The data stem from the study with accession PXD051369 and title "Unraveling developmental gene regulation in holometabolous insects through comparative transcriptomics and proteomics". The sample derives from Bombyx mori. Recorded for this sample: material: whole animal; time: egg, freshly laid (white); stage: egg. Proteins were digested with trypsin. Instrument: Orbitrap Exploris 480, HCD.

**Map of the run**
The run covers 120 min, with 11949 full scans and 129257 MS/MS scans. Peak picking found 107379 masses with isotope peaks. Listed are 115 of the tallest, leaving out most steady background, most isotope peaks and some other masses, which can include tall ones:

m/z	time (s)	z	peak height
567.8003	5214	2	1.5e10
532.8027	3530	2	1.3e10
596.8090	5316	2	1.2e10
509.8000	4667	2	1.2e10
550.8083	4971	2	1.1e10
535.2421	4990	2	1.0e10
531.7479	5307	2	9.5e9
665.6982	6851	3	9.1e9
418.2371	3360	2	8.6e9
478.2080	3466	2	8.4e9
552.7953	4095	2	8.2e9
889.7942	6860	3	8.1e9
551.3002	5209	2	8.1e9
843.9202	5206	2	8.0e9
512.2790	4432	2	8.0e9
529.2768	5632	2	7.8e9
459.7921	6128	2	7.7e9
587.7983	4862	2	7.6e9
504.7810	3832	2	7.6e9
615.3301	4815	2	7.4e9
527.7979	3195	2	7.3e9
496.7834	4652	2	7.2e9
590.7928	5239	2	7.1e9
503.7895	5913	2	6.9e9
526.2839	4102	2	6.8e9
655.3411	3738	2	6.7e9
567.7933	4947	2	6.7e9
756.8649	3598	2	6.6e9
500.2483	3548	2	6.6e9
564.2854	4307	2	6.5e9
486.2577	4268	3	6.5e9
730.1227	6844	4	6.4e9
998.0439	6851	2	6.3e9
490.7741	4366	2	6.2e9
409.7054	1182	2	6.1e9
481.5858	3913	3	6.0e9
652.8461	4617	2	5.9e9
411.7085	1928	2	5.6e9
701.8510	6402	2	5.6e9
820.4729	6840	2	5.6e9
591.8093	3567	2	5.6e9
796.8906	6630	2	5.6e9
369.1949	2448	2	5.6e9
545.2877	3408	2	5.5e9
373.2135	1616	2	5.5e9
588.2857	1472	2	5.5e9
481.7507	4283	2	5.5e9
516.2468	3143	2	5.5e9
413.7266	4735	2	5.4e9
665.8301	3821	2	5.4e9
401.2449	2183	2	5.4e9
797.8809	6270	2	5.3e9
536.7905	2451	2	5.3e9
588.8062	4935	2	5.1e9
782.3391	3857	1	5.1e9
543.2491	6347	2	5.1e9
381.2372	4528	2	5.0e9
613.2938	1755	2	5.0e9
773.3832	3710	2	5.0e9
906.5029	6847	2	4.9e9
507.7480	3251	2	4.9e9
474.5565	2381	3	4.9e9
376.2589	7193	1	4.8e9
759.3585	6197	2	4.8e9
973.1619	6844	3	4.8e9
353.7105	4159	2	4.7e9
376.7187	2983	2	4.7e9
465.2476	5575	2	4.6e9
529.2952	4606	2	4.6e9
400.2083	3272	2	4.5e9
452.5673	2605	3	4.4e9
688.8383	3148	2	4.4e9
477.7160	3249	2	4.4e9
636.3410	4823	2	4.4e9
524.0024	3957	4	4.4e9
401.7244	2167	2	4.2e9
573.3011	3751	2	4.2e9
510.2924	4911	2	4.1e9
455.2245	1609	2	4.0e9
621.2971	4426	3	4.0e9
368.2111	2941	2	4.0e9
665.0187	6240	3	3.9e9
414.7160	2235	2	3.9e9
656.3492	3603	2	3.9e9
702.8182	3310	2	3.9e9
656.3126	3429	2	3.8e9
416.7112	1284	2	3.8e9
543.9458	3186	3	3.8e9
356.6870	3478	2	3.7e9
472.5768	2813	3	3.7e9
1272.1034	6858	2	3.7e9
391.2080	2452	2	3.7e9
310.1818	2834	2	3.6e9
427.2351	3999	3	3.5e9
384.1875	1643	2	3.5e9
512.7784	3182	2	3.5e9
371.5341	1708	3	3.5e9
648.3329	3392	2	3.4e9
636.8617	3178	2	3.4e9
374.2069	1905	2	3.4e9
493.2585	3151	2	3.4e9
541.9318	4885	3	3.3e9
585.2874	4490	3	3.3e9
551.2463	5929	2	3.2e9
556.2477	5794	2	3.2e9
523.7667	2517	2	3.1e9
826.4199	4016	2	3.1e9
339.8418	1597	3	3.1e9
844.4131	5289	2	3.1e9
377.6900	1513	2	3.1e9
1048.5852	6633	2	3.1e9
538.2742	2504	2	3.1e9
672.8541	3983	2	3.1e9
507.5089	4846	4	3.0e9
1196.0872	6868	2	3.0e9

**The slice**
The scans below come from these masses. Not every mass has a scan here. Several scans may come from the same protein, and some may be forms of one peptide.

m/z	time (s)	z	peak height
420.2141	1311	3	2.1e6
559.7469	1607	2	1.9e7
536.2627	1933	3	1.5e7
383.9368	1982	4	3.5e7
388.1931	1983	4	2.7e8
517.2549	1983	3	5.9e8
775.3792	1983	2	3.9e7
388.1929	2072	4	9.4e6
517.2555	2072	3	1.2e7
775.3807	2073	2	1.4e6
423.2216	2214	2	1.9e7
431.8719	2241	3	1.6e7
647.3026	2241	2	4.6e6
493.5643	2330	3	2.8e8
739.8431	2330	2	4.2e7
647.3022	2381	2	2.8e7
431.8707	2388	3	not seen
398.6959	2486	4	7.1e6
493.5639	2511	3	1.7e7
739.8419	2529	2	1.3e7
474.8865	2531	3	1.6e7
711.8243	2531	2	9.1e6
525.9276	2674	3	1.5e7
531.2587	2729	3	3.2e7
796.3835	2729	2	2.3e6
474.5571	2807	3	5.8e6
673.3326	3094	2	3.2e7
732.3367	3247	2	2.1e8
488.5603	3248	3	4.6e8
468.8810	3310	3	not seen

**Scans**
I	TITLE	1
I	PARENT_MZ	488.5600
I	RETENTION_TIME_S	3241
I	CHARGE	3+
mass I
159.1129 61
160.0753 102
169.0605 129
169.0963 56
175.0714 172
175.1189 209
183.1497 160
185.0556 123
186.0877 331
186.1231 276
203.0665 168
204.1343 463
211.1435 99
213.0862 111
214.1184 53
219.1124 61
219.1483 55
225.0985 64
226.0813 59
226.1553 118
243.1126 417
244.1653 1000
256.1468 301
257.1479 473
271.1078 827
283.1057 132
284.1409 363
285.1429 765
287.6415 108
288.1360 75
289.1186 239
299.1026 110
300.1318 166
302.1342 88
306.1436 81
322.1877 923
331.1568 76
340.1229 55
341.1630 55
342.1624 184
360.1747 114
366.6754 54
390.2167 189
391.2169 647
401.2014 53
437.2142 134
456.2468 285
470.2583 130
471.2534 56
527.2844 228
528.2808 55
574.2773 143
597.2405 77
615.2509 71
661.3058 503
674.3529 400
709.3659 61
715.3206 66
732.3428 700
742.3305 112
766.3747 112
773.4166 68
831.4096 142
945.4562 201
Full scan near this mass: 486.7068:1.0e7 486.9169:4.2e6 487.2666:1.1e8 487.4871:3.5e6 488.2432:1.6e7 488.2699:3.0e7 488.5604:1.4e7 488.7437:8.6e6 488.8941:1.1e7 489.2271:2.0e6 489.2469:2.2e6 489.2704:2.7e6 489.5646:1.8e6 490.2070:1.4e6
Peak labels: 175.1189 [y1], 322.1877 [y2], 437.2142 [y3], 219.1124 [y3^2], 574.2773 [y4], 287.6415 [y4^2], 661.3058 [y5], 331.1568 [y5^2], 366.6754 [y6^2], 831.4096 [y7], 945.4562 [y8], 715.3206 [y6-17], 615.2509 [b5-18], 306.1436 [a2], 732.3428 [precursor^2], 300.1318 [internal GQN], 340.1229 [internal SHD]
Rank 1: (ac)-QYGQNVASHDFR, probable

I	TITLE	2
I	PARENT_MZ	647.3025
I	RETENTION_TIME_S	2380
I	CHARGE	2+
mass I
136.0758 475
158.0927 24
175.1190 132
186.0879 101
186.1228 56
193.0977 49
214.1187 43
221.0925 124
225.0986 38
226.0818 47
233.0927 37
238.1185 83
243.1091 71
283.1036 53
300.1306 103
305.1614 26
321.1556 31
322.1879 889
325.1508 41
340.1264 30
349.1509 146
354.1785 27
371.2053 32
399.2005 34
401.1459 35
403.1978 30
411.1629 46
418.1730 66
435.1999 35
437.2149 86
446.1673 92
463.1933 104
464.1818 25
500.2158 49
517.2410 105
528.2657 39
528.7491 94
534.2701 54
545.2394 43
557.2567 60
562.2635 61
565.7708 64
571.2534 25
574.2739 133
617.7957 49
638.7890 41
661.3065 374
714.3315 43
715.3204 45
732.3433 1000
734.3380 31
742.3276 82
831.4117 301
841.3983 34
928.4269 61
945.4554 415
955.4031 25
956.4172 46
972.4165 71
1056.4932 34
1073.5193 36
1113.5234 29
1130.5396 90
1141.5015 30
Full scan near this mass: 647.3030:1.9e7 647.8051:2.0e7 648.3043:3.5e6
Relative to scan 1, the neutral mass is about 170.07 Da lighter. Shared peaks include that scan's y1, y2, y3, y4, y5, y7 and y8.
Peak labels: 175.1190 [y1], 322.1879 [y2], 437.2149 [y3], 574.2739 [y4], 661.3065 [y5], 732.3433 [y6], 831.4117 [y7], 945.4554 [y8], 1073.5193 [y9], 1130.5396 [y10], 565.7708 [y10^2], 221.0925 [b2], 349.1509 [b3], 463.1933 [b4], 562.2635 [b5], 972.4165 [b9], 158.0927 [y1-17], 305.1614 [y2-17], 714.3315 [y6-18], 715.3204 [y6-17], 928.4269 [y8-17], 1056.4932 [y9-17], 528.7491 [y9-17^2], 446.1673 [b4-17], 545.2394 [b5-17], 193.0977 [a2], 321.1556 [a3], 435.1999 [a4], 534.2701 [a5], 638.7890 [precursor-17^2], 186.0879 [internal GQ], 186.1228 [internal NV-28], 214.1187 [internal NV], 225.0986 [internal SH], 243.1091 [internal QN], 300.1306 [internal GQN], 340.1264 [internal SHD], 399.2005 [internal GQNV], 411.1629 [internal ASHD], 136.0758 [imm(Y)]
Rank 1: YGQNVASHDFR, confident

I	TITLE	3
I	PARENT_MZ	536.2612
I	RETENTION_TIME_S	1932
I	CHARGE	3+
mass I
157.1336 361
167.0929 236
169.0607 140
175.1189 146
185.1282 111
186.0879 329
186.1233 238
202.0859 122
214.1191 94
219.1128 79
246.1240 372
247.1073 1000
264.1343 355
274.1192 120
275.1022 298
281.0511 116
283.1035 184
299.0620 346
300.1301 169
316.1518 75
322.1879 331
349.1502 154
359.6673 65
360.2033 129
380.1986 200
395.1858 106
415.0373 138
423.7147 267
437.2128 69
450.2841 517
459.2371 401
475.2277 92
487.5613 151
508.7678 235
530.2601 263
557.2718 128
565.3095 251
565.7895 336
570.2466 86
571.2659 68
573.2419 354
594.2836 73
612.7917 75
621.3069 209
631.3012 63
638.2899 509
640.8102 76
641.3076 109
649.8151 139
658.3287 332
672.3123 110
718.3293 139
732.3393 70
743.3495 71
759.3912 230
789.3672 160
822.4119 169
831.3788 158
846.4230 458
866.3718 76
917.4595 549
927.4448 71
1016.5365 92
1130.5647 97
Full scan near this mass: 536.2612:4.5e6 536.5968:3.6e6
Peak labels: 450.2841 [y3], 565.3095 [y4], 759.3912 [y5], 380.1986 [y5^2], 846.4230 [y6], 423.7147 [y6^2], 917.4595 [y7], 459.2371 [y7^2], 1016.5365 [y8], 508.7678 [y8^2], 1130.5647 [y9], 565.7895 [y9^2], 658.3287 [y11^2], 349.1502 [b3], 557.2718 [y9-17^2], 621.3069 [y10-17^2], 649.8151 [y11-17^2], 274.1192 [b2-18], 275.1022 [b2-17], 573.2419 [b5-18], 672.3123 [b6-18], 743.3495 [b7-18], 570.2466 [b10-18^2], 264.1343 [a2], 530.2601 [precursor-18^3], 186.0879 [internal GQ], 186.1233 [internal NV-28], 214.1191 [internal NV], 300.1301 [internal GQN]
Rank 1: QYGQNVASH(cam)DFRK, probable

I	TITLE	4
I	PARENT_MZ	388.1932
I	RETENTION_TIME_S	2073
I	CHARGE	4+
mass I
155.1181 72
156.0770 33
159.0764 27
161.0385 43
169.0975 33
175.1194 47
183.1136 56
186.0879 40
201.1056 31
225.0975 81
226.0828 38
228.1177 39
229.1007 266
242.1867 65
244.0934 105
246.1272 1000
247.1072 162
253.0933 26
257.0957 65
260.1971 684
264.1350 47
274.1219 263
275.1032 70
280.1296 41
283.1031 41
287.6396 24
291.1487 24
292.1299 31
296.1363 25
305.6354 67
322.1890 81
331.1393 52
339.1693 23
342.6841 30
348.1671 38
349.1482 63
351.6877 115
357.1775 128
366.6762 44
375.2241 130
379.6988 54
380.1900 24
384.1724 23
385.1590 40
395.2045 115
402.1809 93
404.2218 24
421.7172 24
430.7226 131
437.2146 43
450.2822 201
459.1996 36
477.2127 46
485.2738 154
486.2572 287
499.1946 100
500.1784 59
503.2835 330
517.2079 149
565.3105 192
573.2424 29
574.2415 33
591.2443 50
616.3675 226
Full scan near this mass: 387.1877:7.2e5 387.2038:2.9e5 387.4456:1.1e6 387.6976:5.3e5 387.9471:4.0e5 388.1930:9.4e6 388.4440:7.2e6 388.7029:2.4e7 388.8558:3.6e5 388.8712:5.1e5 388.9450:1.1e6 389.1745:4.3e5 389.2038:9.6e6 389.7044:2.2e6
Against scan 3, this peptide measures about 57.02 Da lighter. Shared peaks include scan 3's b3, y3 and y4. Shifted by that mass, divided by the ion's charge: that scan's y5^2 to 351.6877, y6^2 to 395.2045, y7^2 to 430.7226.
Peak labels: 450.2822 [y3], 565.3105 [y4], 351.6877 [y5^2], 395.2045 [y6^2], 430.7226 [y7^2], 292.1299 [b2], 349.1482 [b3], 477.2127 [b4], 342.6841 [y5-18^2], 421.7172 [y7-18^2], 274.1219 [b2-18], 275.1032 [b2-17], 331.1393 [b3-18], 459.1996 [b4-18], 573.2424 [b5-18], 264.1350 [a2], 296.1363 [internal ASH]
Rank 1: QYGQNVASHDFRK, confident

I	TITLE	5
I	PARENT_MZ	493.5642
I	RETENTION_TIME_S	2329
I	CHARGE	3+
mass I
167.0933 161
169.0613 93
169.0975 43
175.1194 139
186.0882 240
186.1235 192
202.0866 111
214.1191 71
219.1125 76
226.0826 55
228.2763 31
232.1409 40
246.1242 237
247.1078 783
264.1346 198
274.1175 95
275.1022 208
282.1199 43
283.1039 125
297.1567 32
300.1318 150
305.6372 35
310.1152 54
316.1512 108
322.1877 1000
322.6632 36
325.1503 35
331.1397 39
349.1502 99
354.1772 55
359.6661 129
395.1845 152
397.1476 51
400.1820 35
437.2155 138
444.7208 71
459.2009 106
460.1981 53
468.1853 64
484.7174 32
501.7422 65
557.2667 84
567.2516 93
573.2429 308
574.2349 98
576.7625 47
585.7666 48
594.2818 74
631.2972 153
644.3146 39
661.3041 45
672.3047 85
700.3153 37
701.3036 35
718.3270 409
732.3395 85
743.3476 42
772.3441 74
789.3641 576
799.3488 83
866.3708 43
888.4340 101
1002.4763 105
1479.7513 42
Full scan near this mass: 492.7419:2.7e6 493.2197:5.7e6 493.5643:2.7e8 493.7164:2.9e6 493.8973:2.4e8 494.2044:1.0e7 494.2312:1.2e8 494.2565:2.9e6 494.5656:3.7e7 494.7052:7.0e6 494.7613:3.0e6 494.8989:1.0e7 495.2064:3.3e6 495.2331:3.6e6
Compared with scan 1, this peptide measures about 15.01 Da heavier. The peaks in common include scan 1's y1, y2, y3 and y3^2.
Peak labels: 175.1194 [y1], 322.1877 [y2], 437.2155 [y3], 219.1125 [y3^2], 631.2972 [y4], 316.1512 [y4^2], 718.3270 [y5], 359.6661 [y5^2], 789.3641 [y6], 395.1845 [y6^2], 888.4340 [y7], 444.7208 [y7^2], 1002.4763 [y8], 501.7422 [y8^2], 594.2818 [y10^2], 349.1502 [b3], 700.3153 [y5-18], 701.3036 [y5-17], 772.3441 [y6-17], 585.7666 [y10-17^2], 274.1175 [b2-18], 275.1022 [b2-17], 331.1397 [b3-18], 459.2009 [b4-18], 573.2429 [b5-18], 672.3047 [b6-18], 743.3476 [b7-18], 264.1346 [a2], 186.0882 [internal GQ], 186.1235 [internal NV-28], 214.1191 [internal NV], 282.1199 [internal SH(cam)], 300.1318 [internal GQN], 310.1152 [internal H(cam)D], 397.1476 [internal SH(cam)D], 468.1853 [internal ASH(cam)D]
Rank 1: QYGQNVASH(cam)DFR, probable

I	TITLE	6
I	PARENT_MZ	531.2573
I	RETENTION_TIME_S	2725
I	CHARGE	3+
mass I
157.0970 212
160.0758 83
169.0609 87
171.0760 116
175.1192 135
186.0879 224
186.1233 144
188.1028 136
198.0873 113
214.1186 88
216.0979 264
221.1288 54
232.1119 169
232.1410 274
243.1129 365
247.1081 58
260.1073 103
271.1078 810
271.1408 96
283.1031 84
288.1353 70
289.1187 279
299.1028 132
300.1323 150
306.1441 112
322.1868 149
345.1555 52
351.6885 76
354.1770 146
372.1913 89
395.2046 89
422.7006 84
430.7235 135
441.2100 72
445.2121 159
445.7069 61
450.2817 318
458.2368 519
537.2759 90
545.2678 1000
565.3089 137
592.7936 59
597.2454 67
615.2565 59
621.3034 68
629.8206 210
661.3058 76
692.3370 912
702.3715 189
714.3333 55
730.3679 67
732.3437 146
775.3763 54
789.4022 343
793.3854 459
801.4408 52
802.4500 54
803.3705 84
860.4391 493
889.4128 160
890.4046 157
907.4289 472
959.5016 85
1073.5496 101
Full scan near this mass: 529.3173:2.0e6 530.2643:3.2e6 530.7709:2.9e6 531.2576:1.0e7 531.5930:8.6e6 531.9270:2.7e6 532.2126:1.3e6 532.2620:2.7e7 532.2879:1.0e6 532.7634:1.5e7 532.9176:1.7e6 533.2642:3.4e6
Relative to scan 4, this peptide measures about 42.01 Da heavier. Shared peaks include scan 4's y3, y4, y5^2, y6^2 and y7^2.
Peak labels: 450.2817 [y3], 565.3089 [y4], 702.3715 [y5], 351.6885 [y5^2], 789.4022 [y6], 395.2046 [y6^2], 860.4391 [y7], 430.7235 [y7^2], 959.5016 [y8], 1073.5496 [y9], 537.2759 [y9^2], 629.8206 [y11^2], 171.0760 [b1], 732.3437 [b6], 803.3705 [b7], 890.4046 [b8], 592.7936 [y10-17^2], 621.3034 [y11-17^2], 615.2565 [b5-18], 306.1441 [a2], 775.3763 [a7], 300.1323 [internal GQN], 372.1913 [internal NVAS]
Rank 1: (ac)-QYGQNVASHDFRK, probable

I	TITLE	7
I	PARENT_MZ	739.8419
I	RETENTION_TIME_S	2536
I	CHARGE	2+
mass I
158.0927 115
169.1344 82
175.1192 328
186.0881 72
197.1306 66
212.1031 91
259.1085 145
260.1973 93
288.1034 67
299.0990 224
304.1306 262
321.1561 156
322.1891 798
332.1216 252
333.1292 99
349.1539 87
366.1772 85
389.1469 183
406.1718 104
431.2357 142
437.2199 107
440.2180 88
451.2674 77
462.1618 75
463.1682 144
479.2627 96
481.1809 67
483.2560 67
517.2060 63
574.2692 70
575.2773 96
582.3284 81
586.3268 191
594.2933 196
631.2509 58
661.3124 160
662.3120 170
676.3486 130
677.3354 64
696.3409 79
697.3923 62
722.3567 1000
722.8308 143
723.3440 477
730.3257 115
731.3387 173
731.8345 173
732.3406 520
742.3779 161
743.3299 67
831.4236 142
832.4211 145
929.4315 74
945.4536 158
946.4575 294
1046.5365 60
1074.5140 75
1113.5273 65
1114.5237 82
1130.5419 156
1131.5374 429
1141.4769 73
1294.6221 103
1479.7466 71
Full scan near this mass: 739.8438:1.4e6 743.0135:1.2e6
Same neutral mass as scan 5, at another charge, but 3 min later. A modification may sit on another residue here, which would move the fragments between the two sites. Shared peaks include that scan's y1, y2 and y3.
Peak labels: 175.1192 [y1], 322.1891 [y2], 437.2199 [y3], 574.2692 [y4], 661.3124 [y5], 732.3406 [y6], 831.4236 [y7], 945.4536 [y8], 1130.5419 [y10], 186.0881 [b1], 349.1539 [b2], 406.1718 [b3], 1113.5273 [y10-17], 332.1216 [b2-17], 389.1469 [b3-17], 517.2060 [b4-17], 631.2509 [b5-17], 730.3257 [b6-17], 158.0927 [a1], 321.1561 [a2], 731.3387 [precursor-17^2], 731.8345 [precursor-17^2 13C], 832.4211 [y7 13C], 1114.5237 [y10-17 13C]
Rank 1: (cam)-QYGQNVASHDFR, likely

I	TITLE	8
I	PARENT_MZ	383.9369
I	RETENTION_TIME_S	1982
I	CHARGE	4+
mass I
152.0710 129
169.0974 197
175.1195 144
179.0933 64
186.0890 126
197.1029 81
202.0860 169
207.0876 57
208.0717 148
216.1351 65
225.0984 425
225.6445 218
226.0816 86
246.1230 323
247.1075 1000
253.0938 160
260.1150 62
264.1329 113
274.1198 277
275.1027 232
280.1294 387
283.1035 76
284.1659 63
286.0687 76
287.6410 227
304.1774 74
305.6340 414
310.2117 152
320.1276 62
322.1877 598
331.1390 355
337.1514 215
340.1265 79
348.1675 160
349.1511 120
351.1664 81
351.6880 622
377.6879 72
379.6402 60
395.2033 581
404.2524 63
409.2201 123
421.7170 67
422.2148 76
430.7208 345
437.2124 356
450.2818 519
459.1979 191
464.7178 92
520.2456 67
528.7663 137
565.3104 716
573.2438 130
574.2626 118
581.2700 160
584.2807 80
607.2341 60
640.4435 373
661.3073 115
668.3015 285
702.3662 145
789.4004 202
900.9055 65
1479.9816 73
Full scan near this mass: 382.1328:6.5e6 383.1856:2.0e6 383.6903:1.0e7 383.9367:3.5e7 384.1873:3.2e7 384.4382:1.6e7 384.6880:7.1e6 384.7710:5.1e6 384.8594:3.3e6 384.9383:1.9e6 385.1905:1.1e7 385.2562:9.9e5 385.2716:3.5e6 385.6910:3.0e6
Compared with scan 4, this peptide measures about 17.03 Da lighter. The peaks in common include scan 4's y3, y4, y5^2, y6^2 and y7^2. Shifted by that mass: that scan's b2 to 275.1027.
Peak labels: 450.2818 [y3], 225.6445 [y3^2], 565.3104 [y4], 702.3662 [y5], 351.6880 [y5^2], 789.4004 [y6], 395.2033 [y6^2], 430.7208 [y7^2], 275.1027 [b2], 421.7170 [y7-18^2], 528.7663 [y9-17^2], 247.1075 [a2], 340.1265 [internal SHD], 349.1511 [internal YGQ]
Rank 1: (pyro)-QYGQNVASHDFRK, confident

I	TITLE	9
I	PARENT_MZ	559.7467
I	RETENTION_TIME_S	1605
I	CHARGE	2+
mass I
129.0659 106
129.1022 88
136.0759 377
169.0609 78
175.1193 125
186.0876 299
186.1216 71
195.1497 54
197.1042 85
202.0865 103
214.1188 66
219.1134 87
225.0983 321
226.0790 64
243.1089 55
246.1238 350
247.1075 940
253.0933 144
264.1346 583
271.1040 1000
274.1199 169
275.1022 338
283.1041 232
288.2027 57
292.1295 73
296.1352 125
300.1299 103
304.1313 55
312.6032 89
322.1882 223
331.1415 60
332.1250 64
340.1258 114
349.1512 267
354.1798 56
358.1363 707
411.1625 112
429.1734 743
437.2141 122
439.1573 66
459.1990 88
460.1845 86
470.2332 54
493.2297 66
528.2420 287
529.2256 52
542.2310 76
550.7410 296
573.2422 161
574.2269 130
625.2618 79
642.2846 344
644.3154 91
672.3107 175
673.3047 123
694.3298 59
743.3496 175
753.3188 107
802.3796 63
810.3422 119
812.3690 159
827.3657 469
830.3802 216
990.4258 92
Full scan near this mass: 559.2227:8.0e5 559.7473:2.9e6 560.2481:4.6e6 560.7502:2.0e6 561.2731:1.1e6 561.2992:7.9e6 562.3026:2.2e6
Against scan 5, the neutral mass is about 360.19 Da lighter. The peaks in common include that scan's b3. Shifted by that mass: scan 5's y4 to 271.1040 (y2 here), y5 to 358.1363 (y3 here), y6 to 429.1734 (y4 here), y7 to 528.2420 (y5 here), y8 to 642.2846 (y6 here).
Peak labels: 271.1040 [y2], 358.1363 [y3], 429.1734 [y4], 528.2420 [y5], 642.2846 [y6], 827.3657 [y8], 990.4258 [y9], 292.1295 [b2], 349.1512 [b3], 493.2297 [b9^2], 253.0933 [y2-18], 340.1258 [y3-18], 411.1625 [y4-18], 625.2618 [y6-17], 753.3188 [y7-17], 810.3422 [y8-17], 274.1199 [b2-18], 275.1022 [b2-17], 331.1415 [b3-18], 332.1250 [b3-17], 459.1990 [b4-18], 460.1845 [b4-17], 573.2422 [b5-18], 574.2269 [b5-17], 672.3107 [b6-18], 743.3496 [b7-18], 830.3802 [b8-18], 264.1346 [a2], 550.7410 [precursor-18^2], 186.0876 [internal GQ], 197.1042 [internal SH-28], 214.1188 [internal NV], 225.0983 [internal SH], 243.1089 [internal QN], 296.1352 [internal ASH], 300.1299 [internal GQN], 136.0759 [imm(Y)]
Rank 1: QYGQNVASHD, confident

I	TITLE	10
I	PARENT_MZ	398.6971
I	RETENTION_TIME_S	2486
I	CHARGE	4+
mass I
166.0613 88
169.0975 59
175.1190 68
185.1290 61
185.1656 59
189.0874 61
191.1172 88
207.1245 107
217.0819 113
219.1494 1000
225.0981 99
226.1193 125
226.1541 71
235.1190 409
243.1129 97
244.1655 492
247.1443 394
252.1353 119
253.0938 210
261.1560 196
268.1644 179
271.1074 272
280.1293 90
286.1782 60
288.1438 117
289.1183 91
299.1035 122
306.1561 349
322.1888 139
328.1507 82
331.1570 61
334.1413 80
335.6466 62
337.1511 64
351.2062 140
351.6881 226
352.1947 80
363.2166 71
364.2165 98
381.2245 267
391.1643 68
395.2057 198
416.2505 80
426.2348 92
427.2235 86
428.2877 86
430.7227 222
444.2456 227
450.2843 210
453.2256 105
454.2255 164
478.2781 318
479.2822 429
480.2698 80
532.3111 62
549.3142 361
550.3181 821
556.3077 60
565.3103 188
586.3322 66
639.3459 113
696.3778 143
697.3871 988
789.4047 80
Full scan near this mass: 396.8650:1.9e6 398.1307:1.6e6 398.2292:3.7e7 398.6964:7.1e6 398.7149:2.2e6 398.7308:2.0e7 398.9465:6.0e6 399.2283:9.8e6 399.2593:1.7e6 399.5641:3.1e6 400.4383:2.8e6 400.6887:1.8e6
Peak labels: 450.2843 [y3], 565.3103 [y4], 351.6881 [y5^2], 789.4047 [y6], 395.2057 [y6^2], 430.7227 [y7^2], 334.1413 [b2], 391.1643 [b3]
Rank 1: (ac)-QYGQNVASHDFRK, possible

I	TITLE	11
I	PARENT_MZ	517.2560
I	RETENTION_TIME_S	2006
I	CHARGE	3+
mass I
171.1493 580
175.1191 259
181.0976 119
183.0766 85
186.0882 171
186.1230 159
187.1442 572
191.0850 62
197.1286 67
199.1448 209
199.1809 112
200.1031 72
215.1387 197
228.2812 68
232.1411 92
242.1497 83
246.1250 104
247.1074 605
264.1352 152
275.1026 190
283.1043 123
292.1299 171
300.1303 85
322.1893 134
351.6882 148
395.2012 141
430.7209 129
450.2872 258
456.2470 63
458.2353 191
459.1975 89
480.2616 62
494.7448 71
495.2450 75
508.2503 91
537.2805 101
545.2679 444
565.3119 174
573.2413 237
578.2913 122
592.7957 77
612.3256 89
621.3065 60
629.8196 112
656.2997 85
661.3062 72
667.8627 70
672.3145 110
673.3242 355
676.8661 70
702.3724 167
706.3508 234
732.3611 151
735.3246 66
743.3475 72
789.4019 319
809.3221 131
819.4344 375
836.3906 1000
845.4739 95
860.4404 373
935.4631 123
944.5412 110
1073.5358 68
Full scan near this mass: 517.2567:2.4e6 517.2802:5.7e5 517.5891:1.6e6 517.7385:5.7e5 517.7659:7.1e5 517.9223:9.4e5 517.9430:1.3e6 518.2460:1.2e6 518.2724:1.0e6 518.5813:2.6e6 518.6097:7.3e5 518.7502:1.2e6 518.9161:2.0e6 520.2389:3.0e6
Same neutral mass as scan 4, at another charge. The peaks in common include scan 4's b2, y3, y4, y5^2, y6^2 and y7^2.
Peak labels: 450.2872 [y3], 565.3119 [y4], 702.3724 [y5], 351.6882 [y5^2], 789.4019 [y6], 395.2012 [y6^2], 860.4404 [y7], 430.7209 [y7^2], 480.2616 [y8^2], 537.2805 [y9^2], 629.8196 [y11^2], 292.1299 [b2], 592.7957 [y10-17^2], 621.3065 [y11-17^2], 275.1026 [b2-17], 459.1975 [b4-18], 573.2413 [b5-18], 672.3145 [b6-18], 743.3475 [b7-18], 264.1352 [a2], 300.1303 [internal GQN]
Rank 1: QYGQNVASHDFRK, confident

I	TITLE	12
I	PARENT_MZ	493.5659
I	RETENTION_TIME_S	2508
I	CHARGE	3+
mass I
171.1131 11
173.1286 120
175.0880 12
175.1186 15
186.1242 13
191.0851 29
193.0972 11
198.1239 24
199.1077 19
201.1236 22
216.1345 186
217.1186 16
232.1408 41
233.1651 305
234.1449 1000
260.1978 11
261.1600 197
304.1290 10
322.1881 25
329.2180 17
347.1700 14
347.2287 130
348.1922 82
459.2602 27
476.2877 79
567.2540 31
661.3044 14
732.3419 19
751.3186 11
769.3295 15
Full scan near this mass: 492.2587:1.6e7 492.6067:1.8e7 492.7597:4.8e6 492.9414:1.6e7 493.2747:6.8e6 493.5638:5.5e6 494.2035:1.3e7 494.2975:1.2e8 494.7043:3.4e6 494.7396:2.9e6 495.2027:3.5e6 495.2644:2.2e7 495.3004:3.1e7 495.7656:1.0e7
Peak labels: 175.1186 [y1], 322.1881 [y2], 661.3044 [y5], 732.3419 [y6]
Rank 1: (cam)-QYGQNVASHDFR, unlikely

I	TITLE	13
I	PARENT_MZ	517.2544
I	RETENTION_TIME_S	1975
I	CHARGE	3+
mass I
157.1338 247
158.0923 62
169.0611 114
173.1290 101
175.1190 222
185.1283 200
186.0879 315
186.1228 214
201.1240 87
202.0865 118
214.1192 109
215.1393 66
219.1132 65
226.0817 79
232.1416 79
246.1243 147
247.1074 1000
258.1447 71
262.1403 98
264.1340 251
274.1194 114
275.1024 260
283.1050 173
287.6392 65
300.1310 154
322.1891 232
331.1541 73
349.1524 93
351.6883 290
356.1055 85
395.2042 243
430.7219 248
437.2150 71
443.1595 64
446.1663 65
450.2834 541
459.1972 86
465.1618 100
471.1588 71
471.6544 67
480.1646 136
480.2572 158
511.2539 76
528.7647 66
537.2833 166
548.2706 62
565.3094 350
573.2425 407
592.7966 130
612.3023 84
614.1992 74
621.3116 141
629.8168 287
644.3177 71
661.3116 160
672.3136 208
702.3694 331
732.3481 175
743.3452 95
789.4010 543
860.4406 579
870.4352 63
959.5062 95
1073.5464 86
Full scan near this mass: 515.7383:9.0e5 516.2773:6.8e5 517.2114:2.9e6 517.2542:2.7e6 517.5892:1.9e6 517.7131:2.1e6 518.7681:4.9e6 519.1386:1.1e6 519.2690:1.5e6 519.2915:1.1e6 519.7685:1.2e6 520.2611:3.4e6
The same neutral mass as scan 4, in a different charge state, but 2 min earlier. Shared peaks include scan 4's b3, y3, y4, y5^2, y6^2 and y7^2.
Peak labels: 450.2834 [y3], 565.3094 [y4], 702.3694 [y5], 351.6883 [y5^2], 789.4010 [y6], 395.2042 [y6^2], 860.4406 [y7], 430.7219 [y7^2], 959.5062 [y8], 480.2572 [y8^2], 1073.5464 [y9], 537.2833 [y9^2], 629.8168 [y11^2], 349.1524 [b3], 528.7647 [y9-17^2], 592.7966 [y10-17^2], 621.3116 [y11-17^2], 274.1194 [b2-18], 275.1024 [b2-17], 459.1972 [b4-18], 573.2425 [b5-18], 672.3136 [b6-18], 743.3452 [b7-18], 264.1340 [a2], 511.2539 [precursor-18^3], 158.0923 [internal GQ-28], 186.0879 [internal GQ], 186.1228 [internal NV-28], 214.1192 [internal NV], 258.1447 [internal VAS], 300.1310 [internal GQN]
Rank 1: QYGQNVASHDFRK, confident

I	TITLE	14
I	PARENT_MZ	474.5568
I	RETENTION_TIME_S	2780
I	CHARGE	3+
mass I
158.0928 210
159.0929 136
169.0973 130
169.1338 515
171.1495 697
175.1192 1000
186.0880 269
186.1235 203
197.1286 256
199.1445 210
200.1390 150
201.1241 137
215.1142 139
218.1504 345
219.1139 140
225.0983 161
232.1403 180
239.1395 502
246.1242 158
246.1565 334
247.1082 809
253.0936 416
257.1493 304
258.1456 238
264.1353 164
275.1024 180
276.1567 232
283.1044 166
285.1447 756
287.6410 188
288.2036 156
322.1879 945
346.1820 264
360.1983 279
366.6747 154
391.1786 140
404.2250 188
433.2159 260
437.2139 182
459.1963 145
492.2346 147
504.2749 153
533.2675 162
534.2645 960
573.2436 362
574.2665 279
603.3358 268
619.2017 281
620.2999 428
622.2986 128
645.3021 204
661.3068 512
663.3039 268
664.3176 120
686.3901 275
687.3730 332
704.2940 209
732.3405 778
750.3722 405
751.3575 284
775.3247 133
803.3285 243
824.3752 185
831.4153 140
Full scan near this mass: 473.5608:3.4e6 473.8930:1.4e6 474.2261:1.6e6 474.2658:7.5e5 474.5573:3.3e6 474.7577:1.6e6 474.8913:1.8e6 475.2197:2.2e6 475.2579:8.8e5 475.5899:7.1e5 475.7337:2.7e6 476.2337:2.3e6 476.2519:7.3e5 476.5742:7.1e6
Relative to scan 5, this peptide measures about 57.02 Da lighter. Shared peaks include scan 5's y1, y2, y3 and y3^2. Moved by the same mass, divided by the ion's charge: that scan's y4 to 574.2665, y4^2 to 287.6410, y5 to 661.3068, y6 to 732.3405, y6^2 to 366.6747.
Peak labels: 175.1192 [y1], 322.1879 [y2], 437.2139 [y3], 219.1139 [y3^2], 574.2665 [y4], 287.6410 [y4^2], 661.3068 [y5], 732.3405 [y6], 366.6747 [y6^2], 831.4153 [y7], 158.0928 [y1-17], 275.1024 [b2-17], 459.1963 [b4-18], 573.2436 [b5-18], 264.1353 [a2], 258.1456 [internal VAS]
Rank 1: QYGQNVASHDFR, confident

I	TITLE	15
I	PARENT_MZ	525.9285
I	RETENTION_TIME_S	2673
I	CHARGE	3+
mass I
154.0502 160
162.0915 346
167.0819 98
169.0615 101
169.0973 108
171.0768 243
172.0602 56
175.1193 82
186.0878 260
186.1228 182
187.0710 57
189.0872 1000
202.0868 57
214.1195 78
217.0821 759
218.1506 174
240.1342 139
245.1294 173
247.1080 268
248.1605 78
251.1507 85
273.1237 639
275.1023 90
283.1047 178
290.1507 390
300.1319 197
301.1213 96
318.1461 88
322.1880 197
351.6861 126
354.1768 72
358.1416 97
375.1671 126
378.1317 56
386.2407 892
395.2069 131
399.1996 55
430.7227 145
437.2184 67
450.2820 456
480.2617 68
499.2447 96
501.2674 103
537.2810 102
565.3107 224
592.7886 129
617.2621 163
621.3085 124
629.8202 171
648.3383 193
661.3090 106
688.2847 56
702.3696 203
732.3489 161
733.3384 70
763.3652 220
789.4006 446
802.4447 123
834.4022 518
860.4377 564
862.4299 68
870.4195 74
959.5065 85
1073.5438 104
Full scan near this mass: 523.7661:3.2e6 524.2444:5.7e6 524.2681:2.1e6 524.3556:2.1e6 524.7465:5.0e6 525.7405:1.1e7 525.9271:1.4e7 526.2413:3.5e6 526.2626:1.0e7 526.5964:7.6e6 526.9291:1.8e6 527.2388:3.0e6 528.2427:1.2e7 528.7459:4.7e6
Against scan 11, this peptide measures about 26.02 Da heavier. Shared peaks include scan 11's y5^2, y6, y6^2, y7, y7^2, y8^2, y9^2 and y11^2. Shifted by that mass: scan 11's b2 to 318.1461.
Peak labels: 450.2820 [y3], 565.3107 [y4], 702.3696 [y5], 351.6861 [y5^2], 789.4006 [y6], 395.2069 [y6^2], 860.4377 [y7], 430.7227 [y7^2], 959.5065 [y8], 480.2617 [y8^2], 1073.5438 [y9], 537.2810 [y9^2], 629.8202 [y11^2], 318.1461 [b2], 375.1671 [b3], 617.2621 [b5], 592.7886 [y10-17^2], 621.3085 [y11-17^2], 300.1319 [b2-18], 301.1213 [b2-17], 358.1416 [b3-17], 290.1507 [a2], 399.1996 [internal GQNV]
Rank 1: (+26)-QYGQNVASHDFRK, likely

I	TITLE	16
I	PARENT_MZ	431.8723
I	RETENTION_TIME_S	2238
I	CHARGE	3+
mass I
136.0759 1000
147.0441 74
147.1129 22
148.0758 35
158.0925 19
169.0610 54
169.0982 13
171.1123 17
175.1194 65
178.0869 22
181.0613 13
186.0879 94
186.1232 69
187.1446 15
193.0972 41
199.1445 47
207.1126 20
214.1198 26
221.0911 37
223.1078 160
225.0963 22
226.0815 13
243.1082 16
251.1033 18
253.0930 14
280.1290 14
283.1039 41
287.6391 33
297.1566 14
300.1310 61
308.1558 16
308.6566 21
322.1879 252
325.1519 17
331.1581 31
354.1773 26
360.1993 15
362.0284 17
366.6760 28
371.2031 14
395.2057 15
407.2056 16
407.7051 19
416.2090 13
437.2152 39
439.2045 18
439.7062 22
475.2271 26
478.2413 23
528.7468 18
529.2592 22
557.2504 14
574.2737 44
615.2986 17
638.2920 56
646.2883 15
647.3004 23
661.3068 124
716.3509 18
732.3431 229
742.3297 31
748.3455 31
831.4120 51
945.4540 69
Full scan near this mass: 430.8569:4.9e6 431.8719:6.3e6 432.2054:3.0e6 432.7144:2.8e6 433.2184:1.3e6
The same neutral mass as scan 2, in a different charge state, but 2 min earlier. Recurring here: scan 2's y1, y2, y3, y4, y5, y6, y7 and y8.
Peak labels: 175.1194 [y1], 322.1879 [y2], 437.2152 [y3], 574.2737 [y4], 287.6391 [y4^2], 661.3068 [y5], 331.1581 [y5^2], 732.3431 [y6], 366.6760 [y6^2], 831.4120 [y7], 416.2090 [y7^2], 945.4540 [y8], 221.0911 [b2], 158.0925 [y1-17], 557.2504 [y4-17], 407.2056 [y7-18^2], 528.7468 [y9-17^2], 193.0972 [a2], 647.3004 [precursor^2], 171.1123 [internal VA], 186.0879 [internal GQ], 186.1232 [internal NV-28], 214.1198 [internal NV], 225.0963 [internal SH], 243.1082 [internal QN], 253.0930 [internal HD], 300.1310 [internal GQN], 395.2057 [internal VASH], 136.0759 [imm(Y)]
Rank 1: YGQNVASHDFR, confident

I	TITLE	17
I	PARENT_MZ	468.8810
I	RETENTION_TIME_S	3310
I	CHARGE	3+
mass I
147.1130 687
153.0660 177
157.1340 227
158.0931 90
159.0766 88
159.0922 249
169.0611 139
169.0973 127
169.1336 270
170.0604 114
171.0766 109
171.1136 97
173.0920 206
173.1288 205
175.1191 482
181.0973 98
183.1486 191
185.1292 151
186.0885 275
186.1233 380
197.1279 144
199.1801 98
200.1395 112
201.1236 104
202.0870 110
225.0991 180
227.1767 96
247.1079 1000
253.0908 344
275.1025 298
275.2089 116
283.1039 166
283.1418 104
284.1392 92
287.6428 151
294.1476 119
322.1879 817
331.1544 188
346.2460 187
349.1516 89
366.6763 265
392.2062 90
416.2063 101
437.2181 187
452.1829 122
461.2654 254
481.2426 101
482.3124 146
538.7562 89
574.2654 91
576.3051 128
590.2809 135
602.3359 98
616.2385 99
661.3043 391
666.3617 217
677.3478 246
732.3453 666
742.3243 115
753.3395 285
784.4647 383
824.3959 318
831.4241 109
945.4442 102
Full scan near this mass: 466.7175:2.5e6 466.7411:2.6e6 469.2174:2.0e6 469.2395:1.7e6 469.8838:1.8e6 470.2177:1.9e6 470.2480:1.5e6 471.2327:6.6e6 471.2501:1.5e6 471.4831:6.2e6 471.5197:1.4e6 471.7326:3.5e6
Against scan 14, the neutral mass is about 17.03 Da lighter. Shared peaks include scan 14's y2, y3, y4, y4^2, y5, y6, y6^2 and y7.
Peak labels: 175.1191 [y1], 322.1879 [y2], 437.2181 [y3], 574.2654 [y4], 287.6428 [y4^2], 661.3043 [y5], 331.1544 [y5^2], 732.3453 [y6], 366.6763 [y6^2], 831.4241 [y7], 416.2063 [y7^2], 945.4442 [y8], 275.1025 [b2], 158.0931 [y1-17], 247.1079 [a2], 349.1516 [internal YGQ]
Rank 1: (pyro)-QYGQNVASHDFR, confident

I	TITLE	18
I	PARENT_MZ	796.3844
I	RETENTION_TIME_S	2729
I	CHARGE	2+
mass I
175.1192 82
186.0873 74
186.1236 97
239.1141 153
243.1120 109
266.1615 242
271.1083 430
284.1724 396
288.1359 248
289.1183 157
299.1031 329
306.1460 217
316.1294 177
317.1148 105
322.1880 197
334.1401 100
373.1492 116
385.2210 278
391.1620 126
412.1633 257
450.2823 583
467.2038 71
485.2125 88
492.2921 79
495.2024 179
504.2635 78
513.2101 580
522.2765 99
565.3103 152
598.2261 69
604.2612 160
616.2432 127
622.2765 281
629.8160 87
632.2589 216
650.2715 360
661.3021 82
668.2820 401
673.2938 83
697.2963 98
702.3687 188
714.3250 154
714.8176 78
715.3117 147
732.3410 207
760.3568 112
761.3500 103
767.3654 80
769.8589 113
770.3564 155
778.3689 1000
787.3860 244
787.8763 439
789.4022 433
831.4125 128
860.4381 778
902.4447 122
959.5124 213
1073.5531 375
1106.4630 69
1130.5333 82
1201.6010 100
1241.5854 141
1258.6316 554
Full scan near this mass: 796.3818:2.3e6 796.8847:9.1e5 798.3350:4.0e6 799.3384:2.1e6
Same neutral mass and time as scan 6, whose y3, y4, y5, y6, y7, y8, y9 and y11^2 are here too. So it is probably the same peptide, though this scan can't settle it alone.
Peak labels: -
Rank 1: no reliable match

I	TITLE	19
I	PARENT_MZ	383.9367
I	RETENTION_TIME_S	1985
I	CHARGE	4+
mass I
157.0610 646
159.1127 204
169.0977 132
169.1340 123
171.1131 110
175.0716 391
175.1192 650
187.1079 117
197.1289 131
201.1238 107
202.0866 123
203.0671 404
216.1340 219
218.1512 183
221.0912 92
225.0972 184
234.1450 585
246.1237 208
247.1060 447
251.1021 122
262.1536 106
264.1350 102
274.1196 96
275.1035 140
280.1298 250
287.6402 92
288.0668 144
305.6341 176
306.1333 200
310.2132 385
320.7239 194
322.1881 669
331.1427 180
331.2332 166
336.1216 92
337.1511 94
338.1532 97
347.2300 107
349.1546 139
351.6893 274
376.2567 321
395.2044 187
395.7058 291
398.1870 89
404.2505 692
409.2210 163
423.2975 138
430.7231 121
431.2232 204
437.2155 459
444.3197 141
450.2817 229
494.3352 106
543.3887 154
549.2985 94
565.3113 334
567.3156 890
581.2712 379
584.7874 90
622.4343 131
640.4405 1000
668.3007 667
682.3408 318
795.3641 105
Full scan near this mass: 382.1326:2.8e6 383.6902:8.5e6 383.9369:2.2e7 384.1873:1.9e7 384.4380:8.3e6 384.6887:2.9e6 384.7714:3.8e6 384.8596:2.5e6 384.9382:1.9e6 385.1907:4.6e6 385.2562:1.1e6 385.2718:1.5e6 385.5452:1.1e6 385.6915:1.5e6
The same precursor as scan 8 and at about the same time. Shared peaks include that scan's b2, y3, y4, y5^2, y6^2 and y7^2.
Peak labels: 450.2817 [y3], 565.3113 [y4], 351.6893 [y5^2], 395.2044 [y6^2], 430.7231 [y7^2], 275.1035 [b2], 247.1060 [a2]
Rank 1: (pyro)-QYGQNVASHDFRK, probable
Looks chimeric with: KPVLIAK [z=2] - 218.1512 [y2], 331.2332 [y3], 444.3197 [y4], 543.3887 [y5], 622.4343 [b6], 640.4405 [y6]

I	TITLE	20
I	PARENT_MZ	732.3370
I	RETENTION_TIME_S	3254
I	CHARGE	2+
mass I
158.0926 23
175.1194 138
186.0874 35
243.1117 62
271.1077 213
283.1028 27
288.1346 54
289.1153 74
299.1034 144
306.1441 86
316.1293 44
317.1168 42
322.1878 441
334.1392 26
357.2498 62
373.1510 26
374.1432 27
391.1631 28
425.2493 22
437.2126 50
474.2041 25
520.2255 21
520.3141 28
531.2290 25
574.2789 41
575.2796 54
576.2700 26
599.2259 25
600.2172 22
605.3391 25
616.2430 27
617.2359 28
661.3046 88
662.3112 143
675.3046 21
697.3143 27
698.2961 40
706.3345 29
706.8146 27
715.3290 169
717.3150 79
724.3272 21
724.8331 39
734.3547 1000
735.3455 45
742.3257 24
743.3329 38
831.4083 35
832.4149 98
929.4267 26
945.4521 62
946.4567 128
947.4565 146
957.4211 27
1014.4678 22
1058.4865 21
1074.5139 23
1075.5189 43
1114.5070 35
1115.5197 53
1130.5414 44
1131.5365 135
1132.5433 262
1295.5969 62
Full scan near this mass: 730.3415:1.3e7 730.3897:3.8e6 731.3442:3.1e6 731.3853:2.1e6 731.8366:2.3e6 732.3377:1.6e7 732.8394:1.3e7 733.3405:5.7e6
The same neutral mass as scan 1, in a different charge state and at about the same time. Recurring here: that scan's y1, y2, y3, y4, y5, y7 and y8.
Peak labels: 175.1194 [y1], 322.1878 [y2], 437.2126 [y3], 574.2789 [y4], 661.3046 [y5], 831.4083 [y7], 945.4521 [y8], 1130.5414 [y10], 334.1392 [b2], 391.1631 [b3], 158.0926 [y1-17], 316.1293 [b2-18], 317.1168 [b2-17], 373.1510 [b3-18], 616.2430 [b5-17], 306.1441 [a2]
Rank 1: (ac)-QYGQNVASHDFR, likely

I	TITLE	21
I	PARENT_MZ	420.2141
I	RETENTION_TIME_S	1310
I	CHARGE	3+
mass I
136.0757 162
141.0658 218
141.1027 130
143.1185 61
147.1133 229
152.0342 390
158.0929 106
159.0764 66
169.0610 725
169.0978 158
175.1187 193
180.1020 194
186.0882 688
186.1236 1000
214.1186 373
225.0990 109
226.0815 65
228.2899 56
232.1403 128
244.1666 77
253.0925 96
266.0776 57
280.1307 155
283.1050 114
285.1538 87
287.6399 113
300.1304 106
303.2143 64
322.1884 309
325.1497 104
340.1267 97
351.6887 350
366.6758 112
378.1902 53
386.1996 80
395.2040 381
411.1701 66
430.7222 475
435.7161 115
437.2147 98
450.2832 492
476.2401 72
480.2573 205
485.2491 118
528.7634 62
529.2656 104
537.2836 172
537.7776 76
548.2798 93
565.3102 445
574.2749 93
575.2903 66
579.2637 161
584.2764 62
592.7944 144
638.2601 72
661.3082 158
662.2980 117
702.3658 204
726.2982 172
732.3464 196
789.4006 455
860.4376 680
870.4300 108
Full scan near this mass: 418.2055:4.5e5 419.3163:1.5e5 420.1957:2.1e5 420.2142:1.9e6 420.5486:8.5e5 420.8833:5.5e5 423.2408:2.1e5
Relative to scan 13, the neutral mass is about 291.12 Da lighter. Shared peaks include that scan's y5, y5^2, y6, y6^2, y7, y7^2, y8^2 and y9^2.
Peak labels: 147.1133 [y1], 303.2143 [y2], 450.2832 [y3], 565.3102 [y4], 702.3658 [y5], 351.6887 [y5^2], 789.4006 [y6], 395.2040 [y6^2], 860.4376 [y7], 430.7222 [y7^2], 480.2573 [y8^2], 537.2836 [y9^2], 186.0882 [b2], 300.1304 [b3], 548.2798 [y4-17], 386.1996 [y6-18^2], 528.7634 [y9-17^2], 592.7944 [y10-17^2], 169.0610 [b2-17], 283.1050 [b3-17], 158.0929 [a2], 141.0658 [internal AS-18], 159.0764 [internal AS], 186.1236 [internal NV-28], 214.1186 [internal NV], 225.0990 [internal SH], 253.0925 [internal HD], 285.1538 [internal NVA], 340.1267 [internal SHD]
Rank 1: GQNVASHDFRK, confident

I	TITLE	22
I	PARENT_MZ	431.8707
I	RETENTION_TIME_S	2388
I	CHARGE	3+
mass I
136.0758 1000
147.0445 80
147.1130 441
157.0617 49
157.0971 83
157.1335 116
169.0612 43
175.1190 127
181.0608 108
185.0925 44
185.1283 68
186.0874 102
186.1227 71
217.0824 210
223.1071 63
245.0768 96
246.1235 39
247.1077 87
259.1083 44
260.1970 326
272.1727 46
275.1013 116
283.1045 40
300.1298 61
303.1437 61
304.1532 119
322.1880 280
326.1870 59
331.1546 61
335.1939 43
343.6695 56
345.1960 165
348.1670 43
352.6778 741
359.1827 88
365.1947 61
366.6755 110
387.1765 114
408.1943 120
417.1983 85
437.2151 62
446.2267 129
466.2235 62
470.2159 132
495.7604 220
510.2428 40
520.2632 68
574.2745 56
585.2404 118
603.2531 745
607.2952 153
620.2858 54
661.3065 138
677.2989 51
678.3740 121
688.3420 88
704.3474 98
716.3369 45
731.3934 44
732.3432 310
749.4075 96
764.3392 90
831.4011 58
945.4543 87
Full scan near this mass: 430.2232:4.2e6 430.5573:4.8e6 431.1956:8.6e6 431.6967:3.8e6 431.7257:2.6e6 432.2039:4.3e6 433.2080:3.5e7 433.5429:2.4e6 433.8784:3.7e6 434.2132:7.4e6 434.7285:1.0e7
The same neutral mass as scan 2, in a different charge state and at about the same time. The peaks in common include that scan's y1, y2, y3, y4, y5, y6 and y8.
Peak labels: 175.1190 [y1], 322.1880 [y2], 437.2151 [y3], 574.2745 [y4], 661.3065 [y5], 331.1546 [y5^2], 732.3432 [y6], 366.6755 [y6^2], 945.4543 [y8], 300.1298 [internal GQN], 136.0758 [imm(Y)]
Rank 1: YGQNVASHDFR, confident

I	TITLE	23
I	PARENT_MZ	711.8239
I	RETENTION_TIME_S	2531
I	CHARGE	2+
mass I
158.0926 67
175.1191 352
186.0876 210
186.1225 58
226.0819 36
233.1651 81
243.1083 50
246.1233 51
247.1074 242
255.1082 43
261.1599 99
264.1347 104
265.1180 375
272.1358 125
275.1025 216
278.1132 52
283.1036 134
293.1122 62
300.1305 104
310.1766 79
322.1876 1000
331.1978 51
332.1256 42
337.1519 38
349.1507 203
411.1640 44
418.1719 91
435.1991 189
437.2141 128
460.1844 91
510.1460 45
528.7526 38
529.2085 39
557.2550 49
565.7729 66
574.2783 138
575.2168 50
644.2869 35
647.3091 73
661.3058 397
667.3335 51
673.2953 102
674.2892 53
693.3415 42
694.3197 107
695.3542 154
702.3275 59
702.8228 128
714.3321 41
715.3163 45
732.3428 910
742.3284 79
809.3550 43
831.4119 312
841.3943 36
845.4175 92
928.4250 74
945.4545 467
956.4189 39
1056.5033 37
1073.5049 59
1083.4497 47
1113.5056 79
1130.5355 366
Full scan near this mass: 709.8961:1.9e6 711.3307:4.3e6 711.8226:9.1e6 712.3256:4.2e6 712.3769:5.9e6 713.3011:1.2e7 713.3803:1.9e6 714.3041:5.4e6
Compared with scan 14, the neutral mass is about 0.98 Da heavier. The peaks in common include scan 14's y1, y2, y3, y4, y5, y6 and y7.
Peak labels: 175.1191 [y1], 322.1876 [y2], 437.2141 [y3], 574.2783 [y4], 661.3058 [y5], 732.3428 [y6], 831.4119 [y7], 945.4545 [y8], 1073.5049 [y9], 1130.5355 [y10], 565.7729 [y10^2], 647.3091 [y11^2], 293.1122 [b2], 158.0926 [y1-17], 714.3321 [y6-18], 715.3163 [y6-17], 928.4250 [y8-17], 528.7526 [y9-17^2], 1113.5056 [y10-17], 275.1025 [b2-18], 332.1256 [b3-18], 460.1844 [b4-18], 673.2953 [b6-18], 1083.4497 [b10-18], 265.1180 [a2], 702.8228 [precursor-18^2], 186.0876 [internal GQ], 243.1083 [internal QN], 300.1305 [internal GQN], 349.1507 [internal YGQ], 411.1640 [internal ASHD]
Rank 1: Q(deam)YGQNVASHDFR, confident

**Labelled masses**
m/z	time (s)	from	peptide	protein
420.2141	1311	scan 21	GQNVASHDFRK	Egg-specific protein (Q17219)
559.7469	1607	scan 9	QYGQNVASHD	Egg-specific protein (Q17219)
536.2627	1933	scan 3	QYGQNVASH(cam)DFRK	Egg-specific protein (Q17219)
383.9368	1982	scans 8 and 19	(pyro)-QYGQNVASHDFRK	Egg-specific protein (Q17219)
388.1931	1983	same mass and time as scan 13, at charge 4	QYGQNVASHDFRK	Egg-specific protein (Q17219)
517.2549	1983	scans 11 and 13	QYGQNVASHDFRK	Egg-specific protein (Q17219)
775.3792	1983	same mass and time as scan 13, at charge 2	QYGQNVASHDFRK	Egg-specific protein (Q17219)
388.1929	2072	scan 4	QYGQNVASHDFRK	Egg-specific protein (Q17219)
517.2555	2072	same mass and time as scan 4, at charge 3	QYGQNVASHDFRK	Egg-specific protein (Q17219)
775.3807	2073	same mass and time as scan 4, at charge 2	QYGQNVASHDFRK	Egg-specific protein (Q17219)
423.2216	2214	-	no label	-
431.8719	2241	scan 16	YGQNVASHDFR	Egg-specific protein (Q17219)
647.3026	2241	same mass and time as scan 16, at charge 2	YGQNVASHDFR	Egg-specific protein (Q17219)
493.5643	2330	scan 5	QYGQNVASH(cam)DFR	Egg-specific protein (Q17219)
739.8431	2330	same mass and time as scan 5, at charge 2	QYGQNVASH(cam)DFR	Egg-specific protein (Q17219)
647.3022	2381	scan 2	YGQNVASHDFR	Egg-specific protein (Q17219)
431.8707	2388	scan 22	YGQNVASHDFR	Egg-specific protein (Q17219)
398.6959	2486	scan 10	(ac)-QYGQNVASHDFRK (only a guess)	Egg-specific protein (Q17219), if the peptide is right
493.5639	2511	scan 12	(cam)-QYGQNVASHDFR (only a guess)	Egg-specific protein (Q17219), if the peptide is right
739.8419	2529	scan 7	(cam)-QYGQNVASHDFR (uncertain)	Egg-specific protein (Q17219), if the peptide is right
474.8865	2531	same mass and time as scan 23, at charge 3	Q(deam)YGQNVASHDFR	Egg-specific protein (Q17219)
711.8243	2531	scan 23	Q(deam)YGQNVASHDFR	Egg-specific protein (Q17219)
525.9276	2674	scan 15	(+26)-QYGQNVASHDFRK (uncertain)	Egg-specific protein (Q17219), if the peptide is right
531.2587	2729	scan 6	(ac)-QYGQNVASHDFRK	Egg-specific protein (Q17219)
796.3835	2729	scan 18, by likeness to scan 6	(ac)-QYGQNVASHDFRK	Egg-specific protein (Q17219)
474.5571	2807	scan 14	QYGQNVASHDFR	Egg-specific protein (Q17219)
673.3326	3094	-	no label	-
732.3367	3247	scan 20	(ac)-QYGQNVASHDFR (uncertain)	Egg-specific protein (Q17219), if the peptide is right
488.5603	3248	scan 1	(ac)-QYGQNVASHDFR	Egg-specific protein (Q17219)
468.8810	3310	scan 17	(pyro)-QYGQNVASHDFR	Egg-specific protein (Q17219)

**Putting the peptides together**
- Scans 1, 2, 3, 4, 5, 6, 8, 9, 11, 13, 14, 16, 17, 19, 21, 22 and 23: 5 peptides of Egg-specific protein (693022, Q17219). These scans cover residues 453-465 of its 559 residues. Scans 7, 10, 12, 15 and 20 may belong here too.